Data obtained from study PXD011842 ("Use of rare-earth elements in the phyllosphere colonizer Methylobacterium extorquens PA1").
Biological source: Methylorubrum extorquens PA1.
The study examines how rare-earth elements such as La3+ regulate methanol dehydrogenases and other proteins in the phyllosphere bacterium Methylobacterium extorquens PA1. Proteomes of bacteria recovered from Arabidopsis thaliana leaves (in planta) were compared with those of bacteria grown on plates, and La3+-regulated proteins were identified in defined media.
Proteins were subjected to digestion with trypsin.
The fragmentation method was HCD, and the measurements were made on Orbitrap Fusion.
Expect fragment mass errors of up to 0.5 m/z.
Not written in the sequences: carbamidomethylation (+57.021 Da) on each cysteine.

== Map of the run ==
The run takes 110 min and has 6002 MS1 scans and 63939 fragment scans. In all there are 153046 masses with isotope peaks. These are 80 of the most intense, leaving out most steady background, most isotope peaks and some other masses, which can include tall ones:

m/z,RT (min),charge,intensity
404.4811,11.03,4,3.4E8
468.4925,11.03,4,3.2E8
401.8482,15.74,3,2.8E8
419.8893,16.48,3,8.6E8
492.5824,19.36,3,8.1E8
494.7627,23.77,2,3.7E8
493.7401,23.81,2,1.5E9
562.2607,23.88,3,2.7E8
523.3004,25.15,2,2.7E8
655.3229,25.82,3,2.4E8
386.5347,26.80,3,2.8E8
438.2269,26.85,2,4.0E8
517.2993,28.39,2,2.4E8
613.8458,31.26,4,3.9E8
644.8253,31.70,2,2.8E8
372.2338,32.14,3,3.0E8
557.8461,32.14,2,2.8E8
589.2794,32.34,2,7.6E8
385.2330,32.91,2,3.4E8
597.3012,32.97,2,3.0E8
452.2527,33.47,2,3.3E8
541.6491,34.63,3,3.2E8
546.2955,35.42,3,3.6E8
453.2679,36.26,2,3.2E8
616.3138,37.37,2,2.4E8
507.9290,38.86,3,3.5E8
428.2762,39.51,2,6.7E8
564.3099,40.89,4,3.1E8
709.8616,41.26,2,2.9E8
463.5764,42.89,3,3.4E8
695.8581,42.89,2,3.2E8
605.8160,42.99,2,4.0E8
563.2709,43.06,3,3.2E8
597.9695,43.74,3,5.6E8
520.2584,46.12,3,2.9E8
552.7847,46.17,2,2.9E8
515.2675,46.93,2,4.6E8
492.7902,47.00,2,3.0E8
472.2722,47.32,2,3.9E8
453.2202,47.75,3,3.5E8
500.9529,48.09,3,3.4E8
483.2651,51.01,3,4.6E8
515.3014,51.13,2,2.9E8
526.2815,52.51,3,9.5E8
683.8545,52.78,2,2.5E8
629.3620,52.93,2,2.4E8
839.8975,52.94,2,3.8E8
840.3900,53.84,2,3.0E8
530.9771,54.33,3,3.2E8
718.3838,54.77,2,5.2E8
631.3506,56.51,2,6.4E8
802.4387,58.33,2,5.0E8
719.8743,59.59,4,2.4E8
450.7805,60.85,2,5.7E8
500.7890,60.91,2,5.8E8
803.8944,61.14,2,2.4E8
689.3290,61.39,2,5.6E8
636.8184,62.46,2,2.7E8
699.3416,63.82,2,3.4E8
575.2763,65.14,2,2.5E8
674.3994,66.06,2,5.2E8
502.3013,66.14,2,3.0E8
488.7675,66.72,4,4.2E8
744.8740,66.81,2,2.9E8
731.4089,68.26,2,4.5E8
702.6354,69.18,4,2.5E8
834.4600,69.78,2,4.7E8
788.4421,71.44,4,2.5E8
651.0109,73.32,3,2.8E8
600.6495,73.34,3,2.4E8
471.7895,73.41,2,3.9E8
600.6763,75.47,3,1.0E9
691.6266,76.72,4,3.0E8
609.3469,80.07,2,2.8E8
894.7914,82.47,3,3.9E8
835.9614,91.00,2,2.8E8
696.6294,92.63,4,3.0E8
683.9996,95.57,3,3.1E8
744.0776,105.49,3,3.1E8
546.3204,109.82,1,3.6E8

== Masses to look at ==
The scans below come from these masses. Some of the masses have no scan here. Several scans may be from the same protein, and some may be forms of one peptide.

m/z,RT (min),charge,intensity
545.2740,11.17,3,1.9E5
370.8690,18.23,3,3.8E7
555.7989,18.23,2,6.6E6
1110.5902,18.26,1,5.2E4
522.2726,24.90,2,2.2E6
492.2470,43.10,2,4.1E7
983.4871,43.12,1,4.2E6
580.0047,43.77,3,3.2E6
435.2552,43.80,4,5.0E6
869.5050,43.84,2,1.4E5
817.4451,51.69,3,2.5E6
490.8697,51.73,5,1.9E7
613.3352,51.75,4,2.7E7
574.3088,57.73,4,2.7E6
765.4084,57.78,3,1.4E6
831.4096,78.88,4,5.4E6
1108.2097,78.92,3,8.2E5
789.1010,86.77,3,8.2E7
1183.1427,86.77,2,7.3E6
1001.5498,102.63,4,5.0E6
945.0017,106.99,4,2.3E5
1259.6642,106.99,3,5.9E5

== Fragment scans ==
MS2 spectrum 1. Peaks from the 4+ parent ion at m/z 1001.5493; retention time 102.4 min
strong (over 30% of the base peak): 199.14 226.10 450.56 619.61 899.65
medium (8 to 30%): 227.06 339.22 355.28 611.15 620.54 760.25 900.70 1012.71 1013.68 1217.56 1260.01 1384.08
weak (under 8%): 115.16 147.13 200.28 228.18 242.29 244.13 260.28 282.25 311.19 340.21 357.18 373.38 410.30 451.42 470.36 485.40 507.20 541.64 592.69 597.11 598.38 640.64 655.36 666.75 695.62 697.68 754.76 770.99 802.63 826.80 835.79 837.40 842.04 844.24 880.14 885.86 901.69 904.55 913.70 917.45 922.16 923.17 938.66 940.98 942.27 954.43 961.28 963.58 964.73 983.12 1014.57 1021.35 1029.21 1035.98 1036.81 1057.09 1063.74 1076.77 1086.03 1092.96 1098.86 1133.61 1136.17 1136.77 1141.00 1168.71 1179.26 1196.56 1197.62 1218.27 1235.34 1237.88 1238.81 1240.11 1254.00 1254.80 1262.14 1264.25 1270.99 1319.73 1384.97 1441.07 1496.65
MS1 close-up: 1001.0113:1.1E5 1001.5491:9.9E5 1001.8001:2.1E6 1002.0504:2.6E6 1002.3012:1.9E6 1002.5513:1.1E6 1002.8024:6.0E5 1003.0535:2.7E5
Suggested sequence: IIQDQLQVFVNFEEPRKEEAAPLAPQLPFNPALLK, very strong, 99%
From: DNA-directed RNA polymerase subunit alpha (rpoA, B7L0S5, Methylorubrum extorquens)
Ions assigned: y1 = 147.13, a2 = 199.14, y2-H2O = 242.29, y2 = 260.28, b3 = 355.28, y3 = 373.38, y8++ = 450.56, b4 = 470.36, b5 = 598.38, y11++ = 619.61, y14++ = 760.25, y7 = 802.63, y8 = 899.65, y8 isotope = 900.70, b8 = 938.66, y9 = 1012.71, y11 = 1237.88, y11 isotope = 1238.81, y33+++ = 1260.01, b24++ = 1384.08

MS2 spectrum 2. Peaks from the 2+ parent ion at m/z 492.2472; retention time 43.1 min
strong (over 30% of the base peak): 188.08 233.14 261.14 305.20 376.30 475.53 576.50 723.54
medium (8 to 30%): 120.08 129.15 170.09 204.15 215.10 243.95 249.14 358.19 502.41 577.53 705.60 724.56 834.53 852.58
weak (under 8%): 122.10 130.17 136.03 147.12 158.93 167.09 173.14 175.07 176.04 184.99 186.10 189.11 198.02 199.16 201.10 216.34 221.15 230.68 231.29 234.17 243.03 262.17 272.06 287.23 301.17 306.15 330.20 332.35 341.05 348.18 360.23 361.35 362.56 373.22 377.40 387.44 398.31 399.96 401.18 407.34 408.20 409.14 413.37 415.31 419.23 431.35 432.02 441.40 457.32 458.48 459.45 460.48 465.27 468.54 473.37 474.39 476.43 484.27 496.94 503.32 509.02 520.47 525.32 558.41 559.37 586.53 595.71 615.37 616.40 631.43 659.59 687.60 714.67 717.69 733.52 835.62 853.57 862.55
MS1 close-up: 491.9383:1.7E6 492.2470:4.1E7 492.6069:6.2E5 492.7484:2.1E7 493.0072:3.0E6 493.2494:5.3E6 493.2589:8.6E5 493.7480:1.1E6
Suggested sequence: MEFTVATGK, very strong, 99%
From: DNA-directed RNA polymerase subunit alpha (rpoA, B7L0S5, Methylorubrum extorquens)
Ions assigned: immonium F = 120.08, y1-H2O = 129.15, y1 = 147.12, y2 = 204.15, a2 = 233.14, b2 = 261.14, y3 = 305.20, y4-H2O = 358.19, y4 = 376.30, y4 isotope = 377.40, y5-H2O = 457.32, y5 = 475.53, y5 isotope = 476.43, y6-H2O = 558.41, y6 = 576.50, y6 isotope = 577.53, y7-H2O = 705.60, y7 = 723.54, y7 isotope = 724.56, y8-H2O = 834.53, y8-H2O isotope = 835.62, y8 = 852.58, y8 isotope = 853.57

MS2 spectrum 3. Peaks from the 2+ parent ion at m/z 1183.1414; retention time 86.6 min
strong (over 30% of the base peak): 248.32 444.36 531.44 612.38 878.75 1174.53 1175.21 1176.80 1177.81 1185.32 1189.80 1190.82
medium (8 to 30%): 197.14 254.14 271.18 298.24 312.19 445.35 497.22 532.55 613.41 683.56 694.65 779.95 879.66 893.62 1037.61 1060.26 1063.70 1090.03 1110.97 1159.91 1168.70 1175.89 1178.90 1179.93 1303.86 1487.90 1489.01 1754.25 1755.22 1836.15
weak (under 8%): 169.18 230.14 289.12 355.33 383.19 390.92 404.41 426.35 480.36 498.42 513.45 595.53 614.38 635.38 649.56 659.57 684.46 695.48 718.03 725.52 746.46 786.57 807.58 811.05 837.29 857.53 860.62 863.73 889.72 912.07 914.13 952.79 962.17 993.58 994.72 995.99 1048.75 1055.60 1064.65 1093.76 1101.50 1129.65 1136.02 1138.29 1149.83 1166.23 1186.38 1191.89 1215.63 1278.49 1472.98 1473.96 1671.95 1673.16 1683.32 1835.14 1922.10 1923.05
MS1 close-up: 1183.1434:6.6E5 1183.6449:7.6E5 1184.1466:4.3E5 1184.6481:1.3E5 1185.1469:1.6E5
Suggested sequence: NRPEDAPIGLIPVDALYSPVTK, very strong, 99%
From: DNA-directed RNA polymerase subunit alpha (rpoA, B7L0S5, Methylorubrum extorquens)
Ions assigned: y2 = 248.32, b2-NH3 = 254.14, b2 = 271.18, y4-H2O = 426.35, y4 = 444.36, y4 isotope = 445.35, b4-NH3 = 480.36, b4 = 497.22, y5-H2O = 513.45, y5 = 531.44, y5 isotope = 532.55, b5 = 612.38, b5 isotope = 613.41, b6 = 683.56, b6 isotope = 684.46, y6 = 694.65, y6 isotope = 695.48, y7 = 807.58, y8-H2O = 860.62, y8 = 878.75, y8 isotope = 879.66, b8 = 893.62, y9 = 993.58, y9 isotope = 994.72, b10 = 1063.70, b10 isotope = 1064.65, precursor-H2O++ = 1174.53, b11 = 1176.80, b11 isotope = 1177.81, y11 = 1189.80, y11 isotope = 1190.82, y14 = 1472.98, y14 isotope = 1473.96, b14 = 1487.90, b16 = 1671.95, y17 = 1754.25, y17 isotope = 1755.22, b17 = 1835.14, b17 isotope = 1836.15, b18 = 1922.10

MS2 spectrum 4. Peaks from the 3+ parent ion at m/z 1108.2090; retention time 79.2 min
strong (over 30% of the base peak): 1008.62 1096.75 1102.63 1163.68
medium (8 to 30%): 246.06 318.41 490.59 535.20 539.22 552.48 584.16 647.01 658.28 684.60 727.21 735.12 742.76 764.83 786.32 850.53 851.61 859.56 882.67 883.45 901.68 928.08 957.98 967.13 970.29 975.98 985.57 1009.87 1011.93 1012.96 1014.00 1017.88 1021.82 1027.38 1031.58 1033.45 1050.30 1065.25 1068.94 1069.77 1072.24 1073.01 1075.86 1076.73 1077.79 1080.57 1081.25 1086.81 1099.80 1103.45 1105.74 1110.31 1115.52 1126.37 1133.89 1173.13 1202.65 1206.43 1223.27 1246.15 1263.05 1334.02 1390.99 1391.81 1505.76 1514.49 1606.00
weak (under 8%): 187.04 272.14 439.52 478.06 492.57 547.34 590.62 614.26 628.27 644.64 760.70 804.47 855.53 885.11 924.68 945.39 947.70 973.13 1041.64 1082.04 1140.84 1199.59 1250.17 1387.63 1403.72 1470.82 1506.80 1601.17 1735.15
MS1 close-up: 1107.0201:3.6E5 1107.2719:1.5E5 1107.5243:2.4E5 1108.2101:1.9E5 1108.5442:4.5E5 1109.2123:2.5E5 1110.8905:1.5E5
Suggested sequence: EGQDLDKDKLTMTLETNGAVSPEDALAYAAR, very strong, 99%
From: a variant or close relative of DNA-directed RNA polymerase subunit alpha (rpoA, B7L0S5, Methylorubrum extorquens)
Ions assigned: b2 = 187.04, y9++ = 490.59, b6 = 658.28, b7 or b14-H2O++ = 786.32, y8 = 850.53, b8-H2O or y25-H2O+++ = 883.45, y18++ = 924.68, b17++ = 967.13, y10 = 1076.73, y10 isotope = 1077.79, b20++ = 1080.57, precursor-H2O+++ = 1102.63, y11 = 1163.68, y26++ or y14 = 1390.99, y16 = 1606.00, y17 = 1735.15

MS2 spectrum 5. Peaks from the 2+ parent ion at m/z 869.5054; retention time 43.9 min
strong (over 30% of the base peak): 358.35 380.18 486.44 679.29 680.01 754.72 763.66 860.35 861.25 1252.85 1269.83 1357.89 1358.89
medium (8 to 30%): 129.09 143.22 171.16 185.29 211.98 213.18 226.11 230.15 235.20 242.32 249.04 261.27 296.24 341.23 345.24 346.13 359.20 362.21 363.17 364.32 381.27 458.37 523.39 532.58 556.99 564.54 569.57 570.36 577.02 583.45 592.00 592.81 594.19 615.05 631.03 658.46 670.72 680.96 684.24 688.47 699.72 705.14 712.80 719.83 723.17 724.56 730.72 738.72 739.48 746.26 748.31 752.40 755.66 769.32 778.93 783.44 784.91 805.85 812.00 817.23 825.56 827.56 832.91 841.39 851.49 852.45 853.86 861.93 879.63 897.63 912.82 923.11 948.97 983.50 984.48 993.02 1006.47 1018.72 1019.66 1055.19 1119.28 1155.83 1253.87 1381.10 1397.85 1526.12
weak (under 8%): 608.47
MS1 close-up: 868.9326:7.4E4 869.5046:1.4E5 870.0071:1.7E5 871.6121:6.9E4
Suggested sequence: VIQKNWQELIKPNK, very strong, 99%
From: DNA-directed RNA polymerase subunit alpha (rpoA, B7L0S5, Methylorubrum extorquens)
Ions assigned: a2 = 185.29, b2 = 213.18, y2 = 261.27, b3 or y3-NH3 = 341.23, y3 = 358.35, y3 isotope = 359.20, y4 = 486.44, b5 = 583.45, y11++ = 699.72, y12-H2O++ = 754.72, y12++ = 763.66, precursor-H2O++ = 860.35, b7-H2O = 879.63, b7 = 897.63, y9 = 1155.83, b10 = 1252.85, b10 isotope = 1253.87, y10 = 1269.83, y11 = 1397.85, y12 = 1526.12

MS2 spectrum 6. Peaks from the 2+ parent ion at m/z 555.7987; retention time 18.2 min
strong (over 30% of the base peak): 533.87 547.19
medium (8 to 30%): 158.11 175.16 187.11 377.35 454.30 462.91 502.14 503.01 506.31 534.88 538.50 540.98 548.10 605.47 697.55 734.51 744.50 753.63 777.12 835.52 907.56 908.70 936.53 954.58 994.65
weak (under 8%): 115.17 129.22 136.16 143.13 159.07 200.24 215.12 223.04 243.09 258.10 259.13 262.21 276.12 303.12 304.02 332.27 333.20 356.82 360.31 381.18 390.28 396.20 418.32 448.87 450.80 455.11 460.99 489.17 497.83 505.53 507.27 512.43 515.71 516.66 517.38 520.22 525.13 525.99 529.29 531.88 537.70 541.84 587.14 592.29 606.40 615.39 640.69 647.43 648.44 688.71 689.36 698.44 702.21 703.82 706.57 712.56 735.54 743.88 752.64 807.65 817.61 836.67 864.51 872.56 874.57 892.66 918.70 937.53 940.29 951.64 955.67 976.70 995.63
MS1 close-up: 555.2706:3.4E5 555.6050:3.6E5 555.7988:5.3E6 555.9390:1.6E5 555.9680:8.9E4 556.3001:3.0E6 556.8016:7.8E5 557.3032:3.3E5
Suggested sequence: VSYRVETTR, very strong, 99%
From: DNA-directed RNA polymerase subunit alpha (rpoA, B7L0S5, Methylorubrum extorquens)
Ions assigned: immonium Y = 136.16, y1-NH3 = 158.11, y1 = 175.16, b2 = 187.11, b3-H2O = 332.27, y3-NH3 = 360.31, y3 = 377.35, y7++ = 462.91, y4 or b4 = 506.31, precursor-H2O++ = 547.19, b5 or y5 = 605.47, b6 = 734.51, b6 isotope = 735.54, y6-NH3 = 744.50, b7 = 835.52, b7 isotope = 836.67, y7-NH3 = 907.56, y7-NH3 isotope = 908.70, b8 = 936.53, b8 isotope = 937.53, y8-NH3 = 994.65, y8-NH3 isotope = 995.63

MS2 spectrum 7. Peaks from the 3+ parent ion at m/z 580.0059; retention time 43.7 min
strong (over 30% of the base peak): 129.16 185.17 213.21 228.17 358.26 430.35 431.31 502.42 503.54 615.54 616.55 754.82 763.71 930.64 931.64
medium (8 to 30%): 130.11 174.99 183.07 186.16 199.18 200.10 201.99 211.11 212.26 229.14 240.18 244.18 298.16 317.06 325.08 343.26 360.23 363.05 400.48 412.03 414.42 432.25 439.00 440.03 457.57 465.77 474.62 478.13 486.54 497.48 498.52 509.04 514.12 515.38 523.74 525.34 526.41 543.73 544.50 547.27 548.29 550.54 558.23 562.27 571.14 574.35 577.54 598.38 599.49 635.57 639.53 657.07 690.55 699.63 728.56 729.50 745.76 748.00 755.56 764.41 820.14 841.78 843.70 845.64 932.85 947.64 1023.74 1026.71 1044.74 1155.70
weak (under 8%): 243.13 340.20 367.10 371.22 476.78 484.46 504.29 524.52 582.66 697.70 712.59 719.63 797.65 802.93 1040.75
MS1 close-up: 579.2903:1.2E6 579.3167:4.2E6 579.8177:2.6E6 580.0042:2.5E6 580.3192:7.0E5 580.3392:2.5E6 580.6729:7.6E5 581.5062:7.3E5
Same neutral mass as scan 5, in a different charge state and at about the same time. Shared peaks include that scan's b2, y3, y9, y11++ and y12++.
Suggested sequence: VIQKNWQELIKPNK, very strong, 99%
From: DNA-directed RNA polymerase subunit alpha (rpoA, B7L0S5, Methylorubrum extorquens)
Ions assigned: y1-H2O = 129.16, a2 = 185.17, b2 = 213.21, y2-H2O = 243.13, y3-H2O = 340.20, y3 = 358.26, b8++ = 514.12, precursor-H2O+++ = 574.35, y5 = 599.49, y10++ = 635.57, y11++ = 699.63, y6 = 712.59, y12++ = 763.71, y13++ = 820.14, b8 = 1026.71, y9 = 1155.70

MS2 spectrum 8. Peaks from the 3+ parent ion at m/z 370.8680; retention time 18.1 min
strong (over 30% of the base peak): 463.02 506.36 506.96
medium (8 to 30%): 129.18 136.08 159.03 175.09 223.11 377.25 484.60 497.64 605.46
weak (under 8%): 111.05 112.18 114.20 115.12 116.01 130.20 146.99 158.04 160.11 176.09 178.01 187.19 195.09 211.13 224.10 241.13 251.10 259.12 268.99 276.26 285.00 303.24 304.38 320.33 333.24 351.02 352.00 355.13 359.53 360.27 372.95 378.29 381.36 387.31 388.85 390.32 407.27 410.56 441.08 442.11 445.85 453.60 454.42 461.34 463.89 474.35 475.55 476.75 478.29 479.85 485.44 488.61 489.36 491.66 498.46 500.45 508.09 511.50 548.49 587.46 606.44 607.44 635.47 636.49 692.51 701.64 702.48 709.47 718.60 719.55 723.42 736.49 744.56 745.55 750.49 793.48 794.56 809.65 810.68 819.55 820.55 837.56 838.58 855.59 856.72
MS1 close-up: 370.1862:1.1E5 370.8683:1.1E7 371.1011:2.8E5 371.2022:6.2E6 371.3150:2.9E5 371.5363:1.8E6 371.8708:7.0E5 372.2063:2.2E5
The same neutral mass as scan 6, at another charge and at about the same time. Shared peaks include that scan's b2, y1, y3 and y7++.
Suggested sequence: VSYRVETTR, very strong, 99%
From: DNA-directed RNA polymerase subunit alpha (rpoA, B7L0S5, Methylorubrum extorquens)
Ions assigned: immonium Y = 136.08, y1 = 175.09, b2 = 187.19, y2 = 276.26, y3 = 377.25, y3 isotope = 378.29, y6++ = 381.36, y7++ = 463.02, y8-H2O++ or y8-NH3++ = 497.64, b5 or y5 = 605.46

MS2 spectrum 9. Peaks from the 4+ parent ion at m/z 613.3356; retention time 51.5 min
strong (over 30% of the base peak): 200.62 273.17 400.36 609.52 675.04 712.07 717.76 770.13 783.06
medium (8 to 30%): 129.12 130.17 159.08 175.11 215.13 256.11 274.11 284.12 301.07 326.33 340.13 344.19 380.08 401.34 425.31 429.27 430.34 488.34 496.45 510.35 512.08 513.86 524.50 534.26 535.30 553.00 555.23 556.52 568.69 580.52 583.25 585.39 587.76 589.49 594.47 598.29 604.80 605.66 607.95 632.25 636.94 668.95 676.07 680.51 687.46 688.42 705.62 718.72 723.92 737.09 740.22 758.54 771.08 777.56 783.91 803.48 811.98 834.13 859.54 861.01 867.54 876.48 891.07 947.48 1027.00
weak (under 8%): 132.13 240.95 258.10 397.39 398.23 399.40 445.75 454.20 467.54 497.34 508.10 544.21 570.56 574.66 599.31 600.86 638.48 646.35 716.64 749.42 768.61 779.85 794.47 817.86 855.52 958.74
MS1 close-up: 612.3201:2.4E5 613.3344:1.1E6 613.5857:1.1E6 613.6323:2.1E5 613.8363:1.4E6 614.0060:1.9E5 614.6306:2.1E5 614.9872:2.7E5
Suggested sequence: NWQELIKPNKLQVTAGDDPKR, very strong, 99%
From: DNA-directed RNA polymerase subunit alpha (rpoA, B7L0S5, Methylorubrum extorquens)
Ions assigned: immonium W = 159.08, y1 = 175.11, y3++ = 200.62, a2 = 273.17, b2 = 301.07, y3 = 400.36, b3 = 429.27, y18+++ = 675.04, y6 = 687.46, y6 isotope = 688.42, y19+++ = 717.76, y7 = 758.54, y14++ = 770.13, y15++ = 834.13, y8 = 859.54, y9 = 958.74

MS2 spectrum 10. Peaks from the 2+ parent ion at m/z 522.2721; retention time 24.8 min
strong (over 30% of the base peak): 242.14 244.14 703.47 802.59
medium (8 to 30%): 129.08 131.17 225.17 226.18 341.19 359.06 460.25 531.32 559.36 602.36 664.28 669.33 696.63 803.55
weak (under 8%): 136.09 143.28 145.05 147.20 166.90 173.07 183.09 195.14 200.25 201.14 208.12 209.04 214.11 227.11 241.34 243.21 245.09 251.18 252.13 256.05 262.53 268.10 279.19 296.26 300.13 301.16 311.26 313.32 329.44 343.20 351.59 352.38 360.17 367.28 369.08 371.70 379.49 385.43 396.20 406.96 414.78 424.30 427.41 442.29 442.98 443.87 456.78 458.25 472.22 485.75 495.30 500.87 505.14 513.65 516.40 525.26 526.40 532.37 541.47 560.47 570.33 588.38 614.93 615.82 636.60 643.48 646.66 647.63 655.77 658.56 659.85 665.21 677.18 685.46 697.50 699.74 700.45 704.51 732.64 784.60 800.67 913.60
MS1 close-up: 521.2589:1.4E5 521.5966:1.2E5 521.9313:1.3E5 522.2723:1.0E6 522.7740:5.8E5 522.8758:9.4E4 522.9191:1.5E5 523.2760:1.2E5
Suggested sequence: LQVTAGDDPK, very strong, 99%
From: DNA-directed RNA polymerase subunit alpha (rpoA, B7L0S5, Methylorubrum extorquens)
Ions assigned: y1-H2O = 129.08, y1 = 147.20, a2 = 214.11, b2-NH3 = 225.17, b2 = 242.14, y2 = 244.14, a3 = 313.32, b3 = 341.19, y3 = 359.06, y3 isotope = 360.17, b4-H2O = 424.30, b4 = 442.29, b5-H2O = 495.30, y5 = 531.32, y5 isotope = 532.37, b6 = 570.33, y6 = 602.36, y7 = 703.47, y7 isotope = 704.51, y8 = 802.59, y8 isotope = 803.55

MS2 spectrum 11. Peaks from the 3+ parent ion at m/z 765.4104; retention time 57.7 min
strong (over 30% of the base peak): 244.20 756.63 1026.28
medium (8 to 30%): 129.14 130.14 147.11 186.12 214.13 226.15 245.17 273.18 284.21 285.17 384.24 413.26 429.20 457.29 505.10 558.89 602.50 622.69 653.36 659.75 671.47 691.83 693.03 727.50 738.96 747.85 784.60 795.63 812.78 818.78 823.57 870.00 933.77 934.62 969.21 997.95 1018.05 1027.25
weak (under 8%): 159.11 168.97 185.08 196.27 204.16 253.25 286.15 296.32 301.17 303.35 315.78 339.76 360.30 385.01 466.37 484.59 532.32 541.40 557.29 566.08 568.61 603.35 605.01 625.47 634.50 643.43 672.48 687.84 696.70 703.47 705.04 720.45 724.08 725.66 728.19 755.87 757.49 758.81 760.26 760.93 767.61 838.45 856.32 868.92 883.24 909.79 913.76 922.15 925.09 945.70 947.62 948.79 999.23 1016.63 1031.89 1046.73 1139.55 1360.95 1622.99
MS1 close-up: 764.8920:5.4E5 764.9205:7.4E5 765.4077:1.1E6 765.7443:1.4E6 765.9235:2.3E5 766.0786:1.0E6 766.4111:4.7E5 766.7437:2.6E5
Compared with scan 9, the neutral mass is about 156.10 Da lighter. Shared peaks include that scan's b2 and b3. Shifted by that mass, divided by the ion's charge: scan 9's y3 to 244.20 (y2 here), y7 to 602.50 (y6 here), y8 to 703.47 (y7 here), y14++ to 691.83 (y13++ here).
Suggested sequence: NWQELIKPNKLQVTAGDDPK, very strong, 99%
From: DNA-directed RNA polymerase subunit alpha (rpoA, B7L0S5, Methylorubrum extorquens)
Ions assigned: y1-H2O = 129.14, y1 = 147.11, immonium W = 159.11, y2-H2O = 226.15, y2 = 244.20, a2 = 273.18, b2-NH3 = 284.21, b2 = 301.17, b3 = 429.20, y6 = 602.50, b5-H2O = 653.36, b5 = 671.47, b5 isotope = 672.48, y13++ = 691.83, y7 = 703.47, y19+++ = 727.50, b6 = 784.60, y15++ = 812.78, y17++ = 933.77, y18++ = 997.95, b18++ = 1026.28

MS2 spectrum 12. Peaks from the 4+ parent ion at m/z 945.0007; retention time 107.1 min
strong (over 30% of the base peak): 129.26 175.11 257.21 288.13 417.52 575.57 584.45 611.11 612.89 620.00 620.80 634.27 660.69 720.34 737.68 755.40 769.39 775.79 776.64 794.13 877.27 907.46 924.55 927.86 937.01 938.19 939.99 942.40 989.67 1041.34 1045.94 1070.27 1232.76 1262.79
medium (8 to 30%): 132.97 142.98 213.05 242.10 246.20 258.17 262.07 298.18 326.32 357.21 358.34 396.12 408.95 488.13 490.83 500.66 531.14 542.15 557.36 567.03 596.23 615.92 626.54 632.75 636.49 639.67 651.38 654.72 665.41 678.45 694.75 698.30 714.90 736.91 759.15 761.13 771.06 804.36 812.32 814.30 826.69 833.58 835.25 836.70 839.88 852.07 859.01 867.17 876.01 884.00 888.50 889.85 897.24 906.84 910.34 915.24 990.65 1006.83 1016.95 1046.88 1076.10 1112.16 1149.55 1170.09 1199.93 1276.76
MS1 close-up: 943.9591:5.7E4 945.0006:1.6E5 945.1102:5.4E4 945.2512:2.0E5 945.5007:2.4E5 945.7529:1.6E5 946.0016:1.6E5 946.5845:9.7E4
Suggested sequence: KTGPGLVTAGDIGAVGDIQILNPDLVICTLDDGAEIR, very strong, 99%
From: DNA-directed RNA polymerase subunit alpha (rpoA, B7L0S5, Methylorubrum extorquens)
Ions assigned: y1 = 175.11, y2 = 288.13, y3 = 417.52, b13++ = 584.45, b14++ = 620.00, b7-NH3 = 636.49, y6 = 660.69, b16++ = 698.30, b18++ = 812.32, b19++ = 876.01, y8 = 888.50, y9 = 989.67, y9 isotope = 990.65, y10 = 1149.55, b25-H2O++ = 1199.93, y11 = 1262.79

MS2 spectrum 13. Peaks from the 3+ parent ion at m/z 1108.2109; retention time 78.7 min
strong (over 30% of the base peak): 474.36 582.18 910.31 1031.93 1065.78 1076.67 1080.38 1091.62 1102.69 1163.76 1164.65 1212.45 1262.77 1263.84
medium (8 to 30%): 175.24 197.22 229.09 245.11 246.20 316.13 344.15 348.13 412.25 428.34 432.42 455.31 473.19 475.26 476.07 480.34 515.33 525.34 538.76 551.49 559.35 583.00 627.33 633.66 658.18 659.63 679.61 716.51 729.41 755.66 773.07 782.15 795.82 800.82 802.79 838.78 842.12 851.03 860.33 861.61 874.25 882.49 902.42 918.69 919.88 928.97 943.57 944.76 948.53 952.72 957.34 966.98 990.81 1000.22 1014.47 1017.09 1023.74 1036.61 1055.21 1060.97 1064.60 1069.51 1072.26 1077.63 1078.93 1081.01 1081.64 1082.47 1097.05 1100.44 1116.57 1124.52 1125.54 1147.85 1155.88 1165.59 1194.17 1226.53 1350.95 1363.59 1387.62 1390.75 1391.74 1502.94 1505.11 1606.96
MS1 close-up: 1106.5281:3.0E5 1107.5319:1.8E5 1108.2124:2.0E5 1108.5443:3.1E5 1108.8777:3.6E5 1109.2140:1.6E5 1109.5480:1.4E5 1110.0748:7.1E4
The same precursor as scan 4 and at about the same time. Shared peaks include that scan's b17++, b20++, y10 and y11.
Suggested sequence: EGQDLDKDKLTMTLETNGAVSPEDALAYAAR, strong, 90%
From: a variant or close relative of DNA-directed RNA polymerase subunit alpha (rpoA, B7L0S5, Methylorubrum extorquens)
Ions assigned: y1 = 175.24, b4-H2O = 412.25, y4 = 480.34, b9++ or a5 = 515.33, b5-H2O = 525.34, y5 = 551.49, b16++ = 910.31, b17++ = 966.98, y10 = 1076.67, y10 isotope = 1077.63, b20++ = 1080.38, precursor-H2O+++ = 1102.69, b21++ or b10-H2O = 1124.52, y22++ = 1147.85, y11 = 1163.76, y12 = 1262.77, y14 or y26++ = 1390.75, y28++ = 1505.11

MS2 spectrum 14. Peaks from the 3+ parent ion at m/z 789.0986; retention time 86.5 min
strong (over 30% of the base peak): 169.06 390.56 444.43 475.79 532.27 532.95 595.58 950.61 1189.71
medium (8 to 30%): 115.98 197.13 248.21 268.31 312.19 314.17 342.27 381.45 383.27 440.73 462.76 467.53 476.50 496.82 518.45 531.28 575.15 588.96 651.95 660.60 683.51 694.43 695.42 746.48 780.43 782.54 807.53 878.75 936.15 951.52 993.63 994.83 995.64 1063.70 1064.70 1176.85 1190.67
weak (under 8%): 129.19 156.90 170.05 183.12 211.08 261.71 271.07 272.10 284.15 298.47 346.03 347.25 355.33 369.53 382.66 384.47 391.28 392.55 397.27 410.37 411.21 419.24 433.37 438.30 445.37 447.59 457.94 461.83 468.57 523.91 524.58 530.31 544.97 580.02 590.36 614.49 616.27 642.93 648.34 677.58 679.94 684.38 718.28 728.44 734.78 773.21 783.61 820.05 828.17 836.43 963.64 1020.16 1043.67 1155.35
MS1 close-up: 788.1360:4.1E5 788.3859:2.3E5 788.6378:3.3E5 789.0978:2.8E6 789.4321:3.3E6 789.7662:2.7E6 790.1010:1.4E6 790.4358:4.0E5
Same neutral mass as scan 3, at another charge and at about the same time. The peaks in common include scan 3's b11, y2, y4, y5, y6, y7, y9 and y11.
Suggested sequence: NRPEDAPIGLIPVDALYSPVTK, very strong, 99%
From: DNA-directed RNA polymerase subunit alpha (rpoA, B7L0S5, Methylorubrum extorquens)
Ions assigned: y1-H2O = 129.19, y2 = 248.21, b6++ = 342.27, b7++ = 390.56, y4 = 444.43, y4 isotope = 445.37, b9++ = 475.79, y5 = 531.28, b10++ = 532.27, b11++ = 588.96, y11++ = 595.58, y12++ = 651.95, b6 = 683.51, b6 isotope = 684.38, y6 = 694.43, y6 isotope = 695.42, b7 = 780.43, y7 = 807.53, b9 = 950.61, b9 isotope = 951.52, y9 = 993.63, y9 isotope = 994.83, b10 = 1063.70, b10 isotope = 1064.70, b11 = 1176.85, y11 = 1189.71, y11 isotope = 1190.67

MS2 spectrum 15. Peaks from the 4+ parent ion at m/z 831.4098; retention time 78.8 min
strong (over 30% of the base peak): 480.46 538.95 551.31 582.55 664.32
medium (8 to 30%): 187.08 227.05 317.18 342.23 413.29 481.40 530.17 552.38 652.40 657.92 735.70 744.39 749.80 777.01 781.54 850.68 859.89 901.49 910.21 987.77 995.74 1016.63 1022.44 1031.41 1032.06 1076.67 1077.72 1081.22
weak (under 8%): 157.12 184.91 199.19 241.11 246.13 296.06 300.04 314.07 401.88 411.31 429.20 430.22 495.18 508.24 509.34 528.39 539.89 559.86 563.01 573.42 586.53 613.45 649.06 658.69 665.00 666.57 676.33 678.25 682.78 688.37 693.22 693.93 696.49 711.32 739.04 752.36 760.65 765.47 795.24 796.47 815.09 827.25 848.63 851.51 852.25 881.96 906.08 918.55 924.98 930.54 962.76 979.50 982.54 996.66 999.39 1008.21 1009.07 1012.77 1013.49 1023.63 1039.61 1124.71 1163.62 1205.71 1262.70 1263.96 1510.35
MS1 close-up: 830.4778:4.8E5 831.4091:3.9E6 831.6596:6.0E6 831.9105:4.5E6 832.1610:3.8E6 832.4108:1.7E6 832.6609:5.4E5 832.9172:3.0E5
Same neutral mass as scan 13, in a different charge state and at about the same time. Recurring here: that scan's b16++, y4, y5, y10, y11 and y12.
Suggested sequence: EGQDLDKDKLTMTLETNGAVSPEDALAYAAR, very strong, 98%
From: a variant or close relative of DNA-directed RNA polymerase subunit alpha (rpoA, B7L0S5, Methylorubrum extorquens)
Ions assigned: y1-H2O = 157.12, b2 = 187.08, y2 = 246.13, y3 = 317.18, b4-NH3 = 413.29, y4 = 480.46, y4 isotope = 481.40, y10++ = 538.95, y5 = 551.31, y5 isotope = 552.38, y11++ = 582.55, y6 = 664.32, y7 = 735.70, b21+++ = 749.80, b15-H2O++ or y8 = 850.68, b15++ = 859.89, b8 = 901.49, b16++ = 910.21, y9 = 979.50, b18++ = 995.74, b19-H2O++ or b19-NH3++ = 1022.44, b19++ or y20-H2O++ = 1031.41, y10 = 1076.67, y11 = 1163.62, y12 = 1262.70

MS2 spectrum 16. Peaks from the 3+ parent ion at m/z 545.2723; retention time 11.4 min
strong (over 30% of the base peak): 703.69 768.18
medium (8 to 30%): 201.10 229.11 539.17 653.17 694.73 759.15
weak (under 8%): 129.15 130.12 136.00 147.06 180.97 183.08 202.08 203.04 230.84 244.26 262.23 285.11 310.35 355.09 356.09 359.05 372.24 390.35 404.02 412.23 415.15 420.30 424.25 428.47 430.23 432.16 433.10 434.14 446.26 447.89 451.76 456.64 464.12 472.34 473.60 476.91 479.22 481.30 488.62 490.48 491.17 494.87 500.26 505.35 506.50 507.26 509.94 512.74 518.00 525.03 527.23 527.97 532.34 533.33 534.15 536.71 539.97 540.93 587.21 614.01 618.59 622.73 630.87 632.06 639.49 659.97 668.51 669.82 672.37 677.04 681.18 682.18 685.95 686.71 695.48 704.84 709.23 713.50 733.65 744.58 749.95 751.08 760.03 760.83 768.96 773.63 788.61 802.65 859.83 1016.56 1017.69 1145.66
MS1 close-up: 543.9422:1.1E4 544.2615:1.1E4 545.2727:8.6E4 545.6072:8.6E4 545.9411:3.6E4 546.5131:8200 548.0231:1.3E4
Suggested sequence: VETTREGQDLDKDK, very strong, 99%
From: DNA-directed RNA polymerase subunit alpha (rpoA, B7L0S5, Methylorubrum extorquens)
Ions assigned: y1-H2O = 129.15, a2 = 201.10, b2 = 229.11, y2 = 262.23, y3 = 390.35, y4 = 505.35, precursor-H2O+++ = 539.17, y11++ = 653.17, y12-H2O++ or y12-NH3++ = 694.73, y12++ = 703.69, b13++ = 744.58, y13-H2O++ = 759.15, y13++ = 768.18, b9 = 1016.56, b9 isotope = 1017.69

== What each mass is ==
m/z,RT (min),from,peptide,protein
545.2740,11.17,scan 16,VETTREGQDLDKDK,rpoA
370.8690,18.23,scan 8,VSYRVETTR,rpoA
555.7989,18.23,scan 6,VSYRVETTR,rpoA
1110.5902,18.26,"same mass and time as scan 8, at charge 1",VSYRVETTR,rpoA
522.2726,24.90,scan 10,LQVTAGDDPK,rpoA
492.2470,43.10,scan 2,MEFTVATGK,rpoA
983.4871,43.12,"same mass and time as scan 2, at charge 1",MEFTVATGK,rpoA
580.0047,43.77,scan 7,VIQKNWQELIKPNK,rpoA
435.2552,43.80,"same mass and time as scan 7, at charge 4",VIQKNWQELIKPNK,rpoA
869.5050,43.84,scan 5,VIQKNWQELIKPNK,rpoA
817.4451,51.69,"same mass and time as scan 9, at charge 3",NWQELIKPNKLQVTAGDDPKR,rpoA
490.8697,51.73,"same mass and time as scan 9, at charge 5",NWQELIKPNKLQVTAGDDPKR,rpoA
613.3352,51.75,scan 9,NWQELIKPNKLQVTAGDDPKR,rpoA
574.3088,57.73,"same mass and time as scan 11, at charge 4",NWQELIKPNKLQVTAGDDPK,rpoA
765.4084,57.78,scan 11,NWQELIKPNKLQVTAGDDPK,rpoA
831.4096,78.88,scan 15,EGQDLDKDKLTMTLETNGAVSPEDALAYAAR,a variant or close relative of rpoA
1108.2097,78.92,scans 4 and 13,EGQDLDKDKLTMTLETNGAVSPEDALAYAAR,a variant or close relative of rpoA
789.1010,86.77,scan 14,NRPEDAPIGLIPVDALYSPVTK,rpoA
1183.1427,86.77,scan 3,NRPEDAPIGLIPVDALYSPVTK,rpoA
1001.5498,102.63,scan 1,IIQDQLQVFVNFEEPRKEEAAPLAPQLPFNPALLK,rpoA
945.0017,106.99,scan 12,KTGPGLVTAGDIGAVGDIQILNPDLVICTLDDGAEIR,rpoA
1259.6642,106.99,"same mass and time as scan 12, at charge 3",KTGPGLVTAGDIGAVGDIQILNPDLVICTLDDGAEIR,rpoA

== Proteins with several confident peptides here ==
- Scans 1, 2, 3, 4, 5, 6, 7, 8, 9, 10, 11, 12, 13, 14, 15 and 16: 11 peptides of DNA-directed RNA polymerase subunit alpha (rpoA, B7L0S5, Methylorubrum extorquens) or of its close relatives.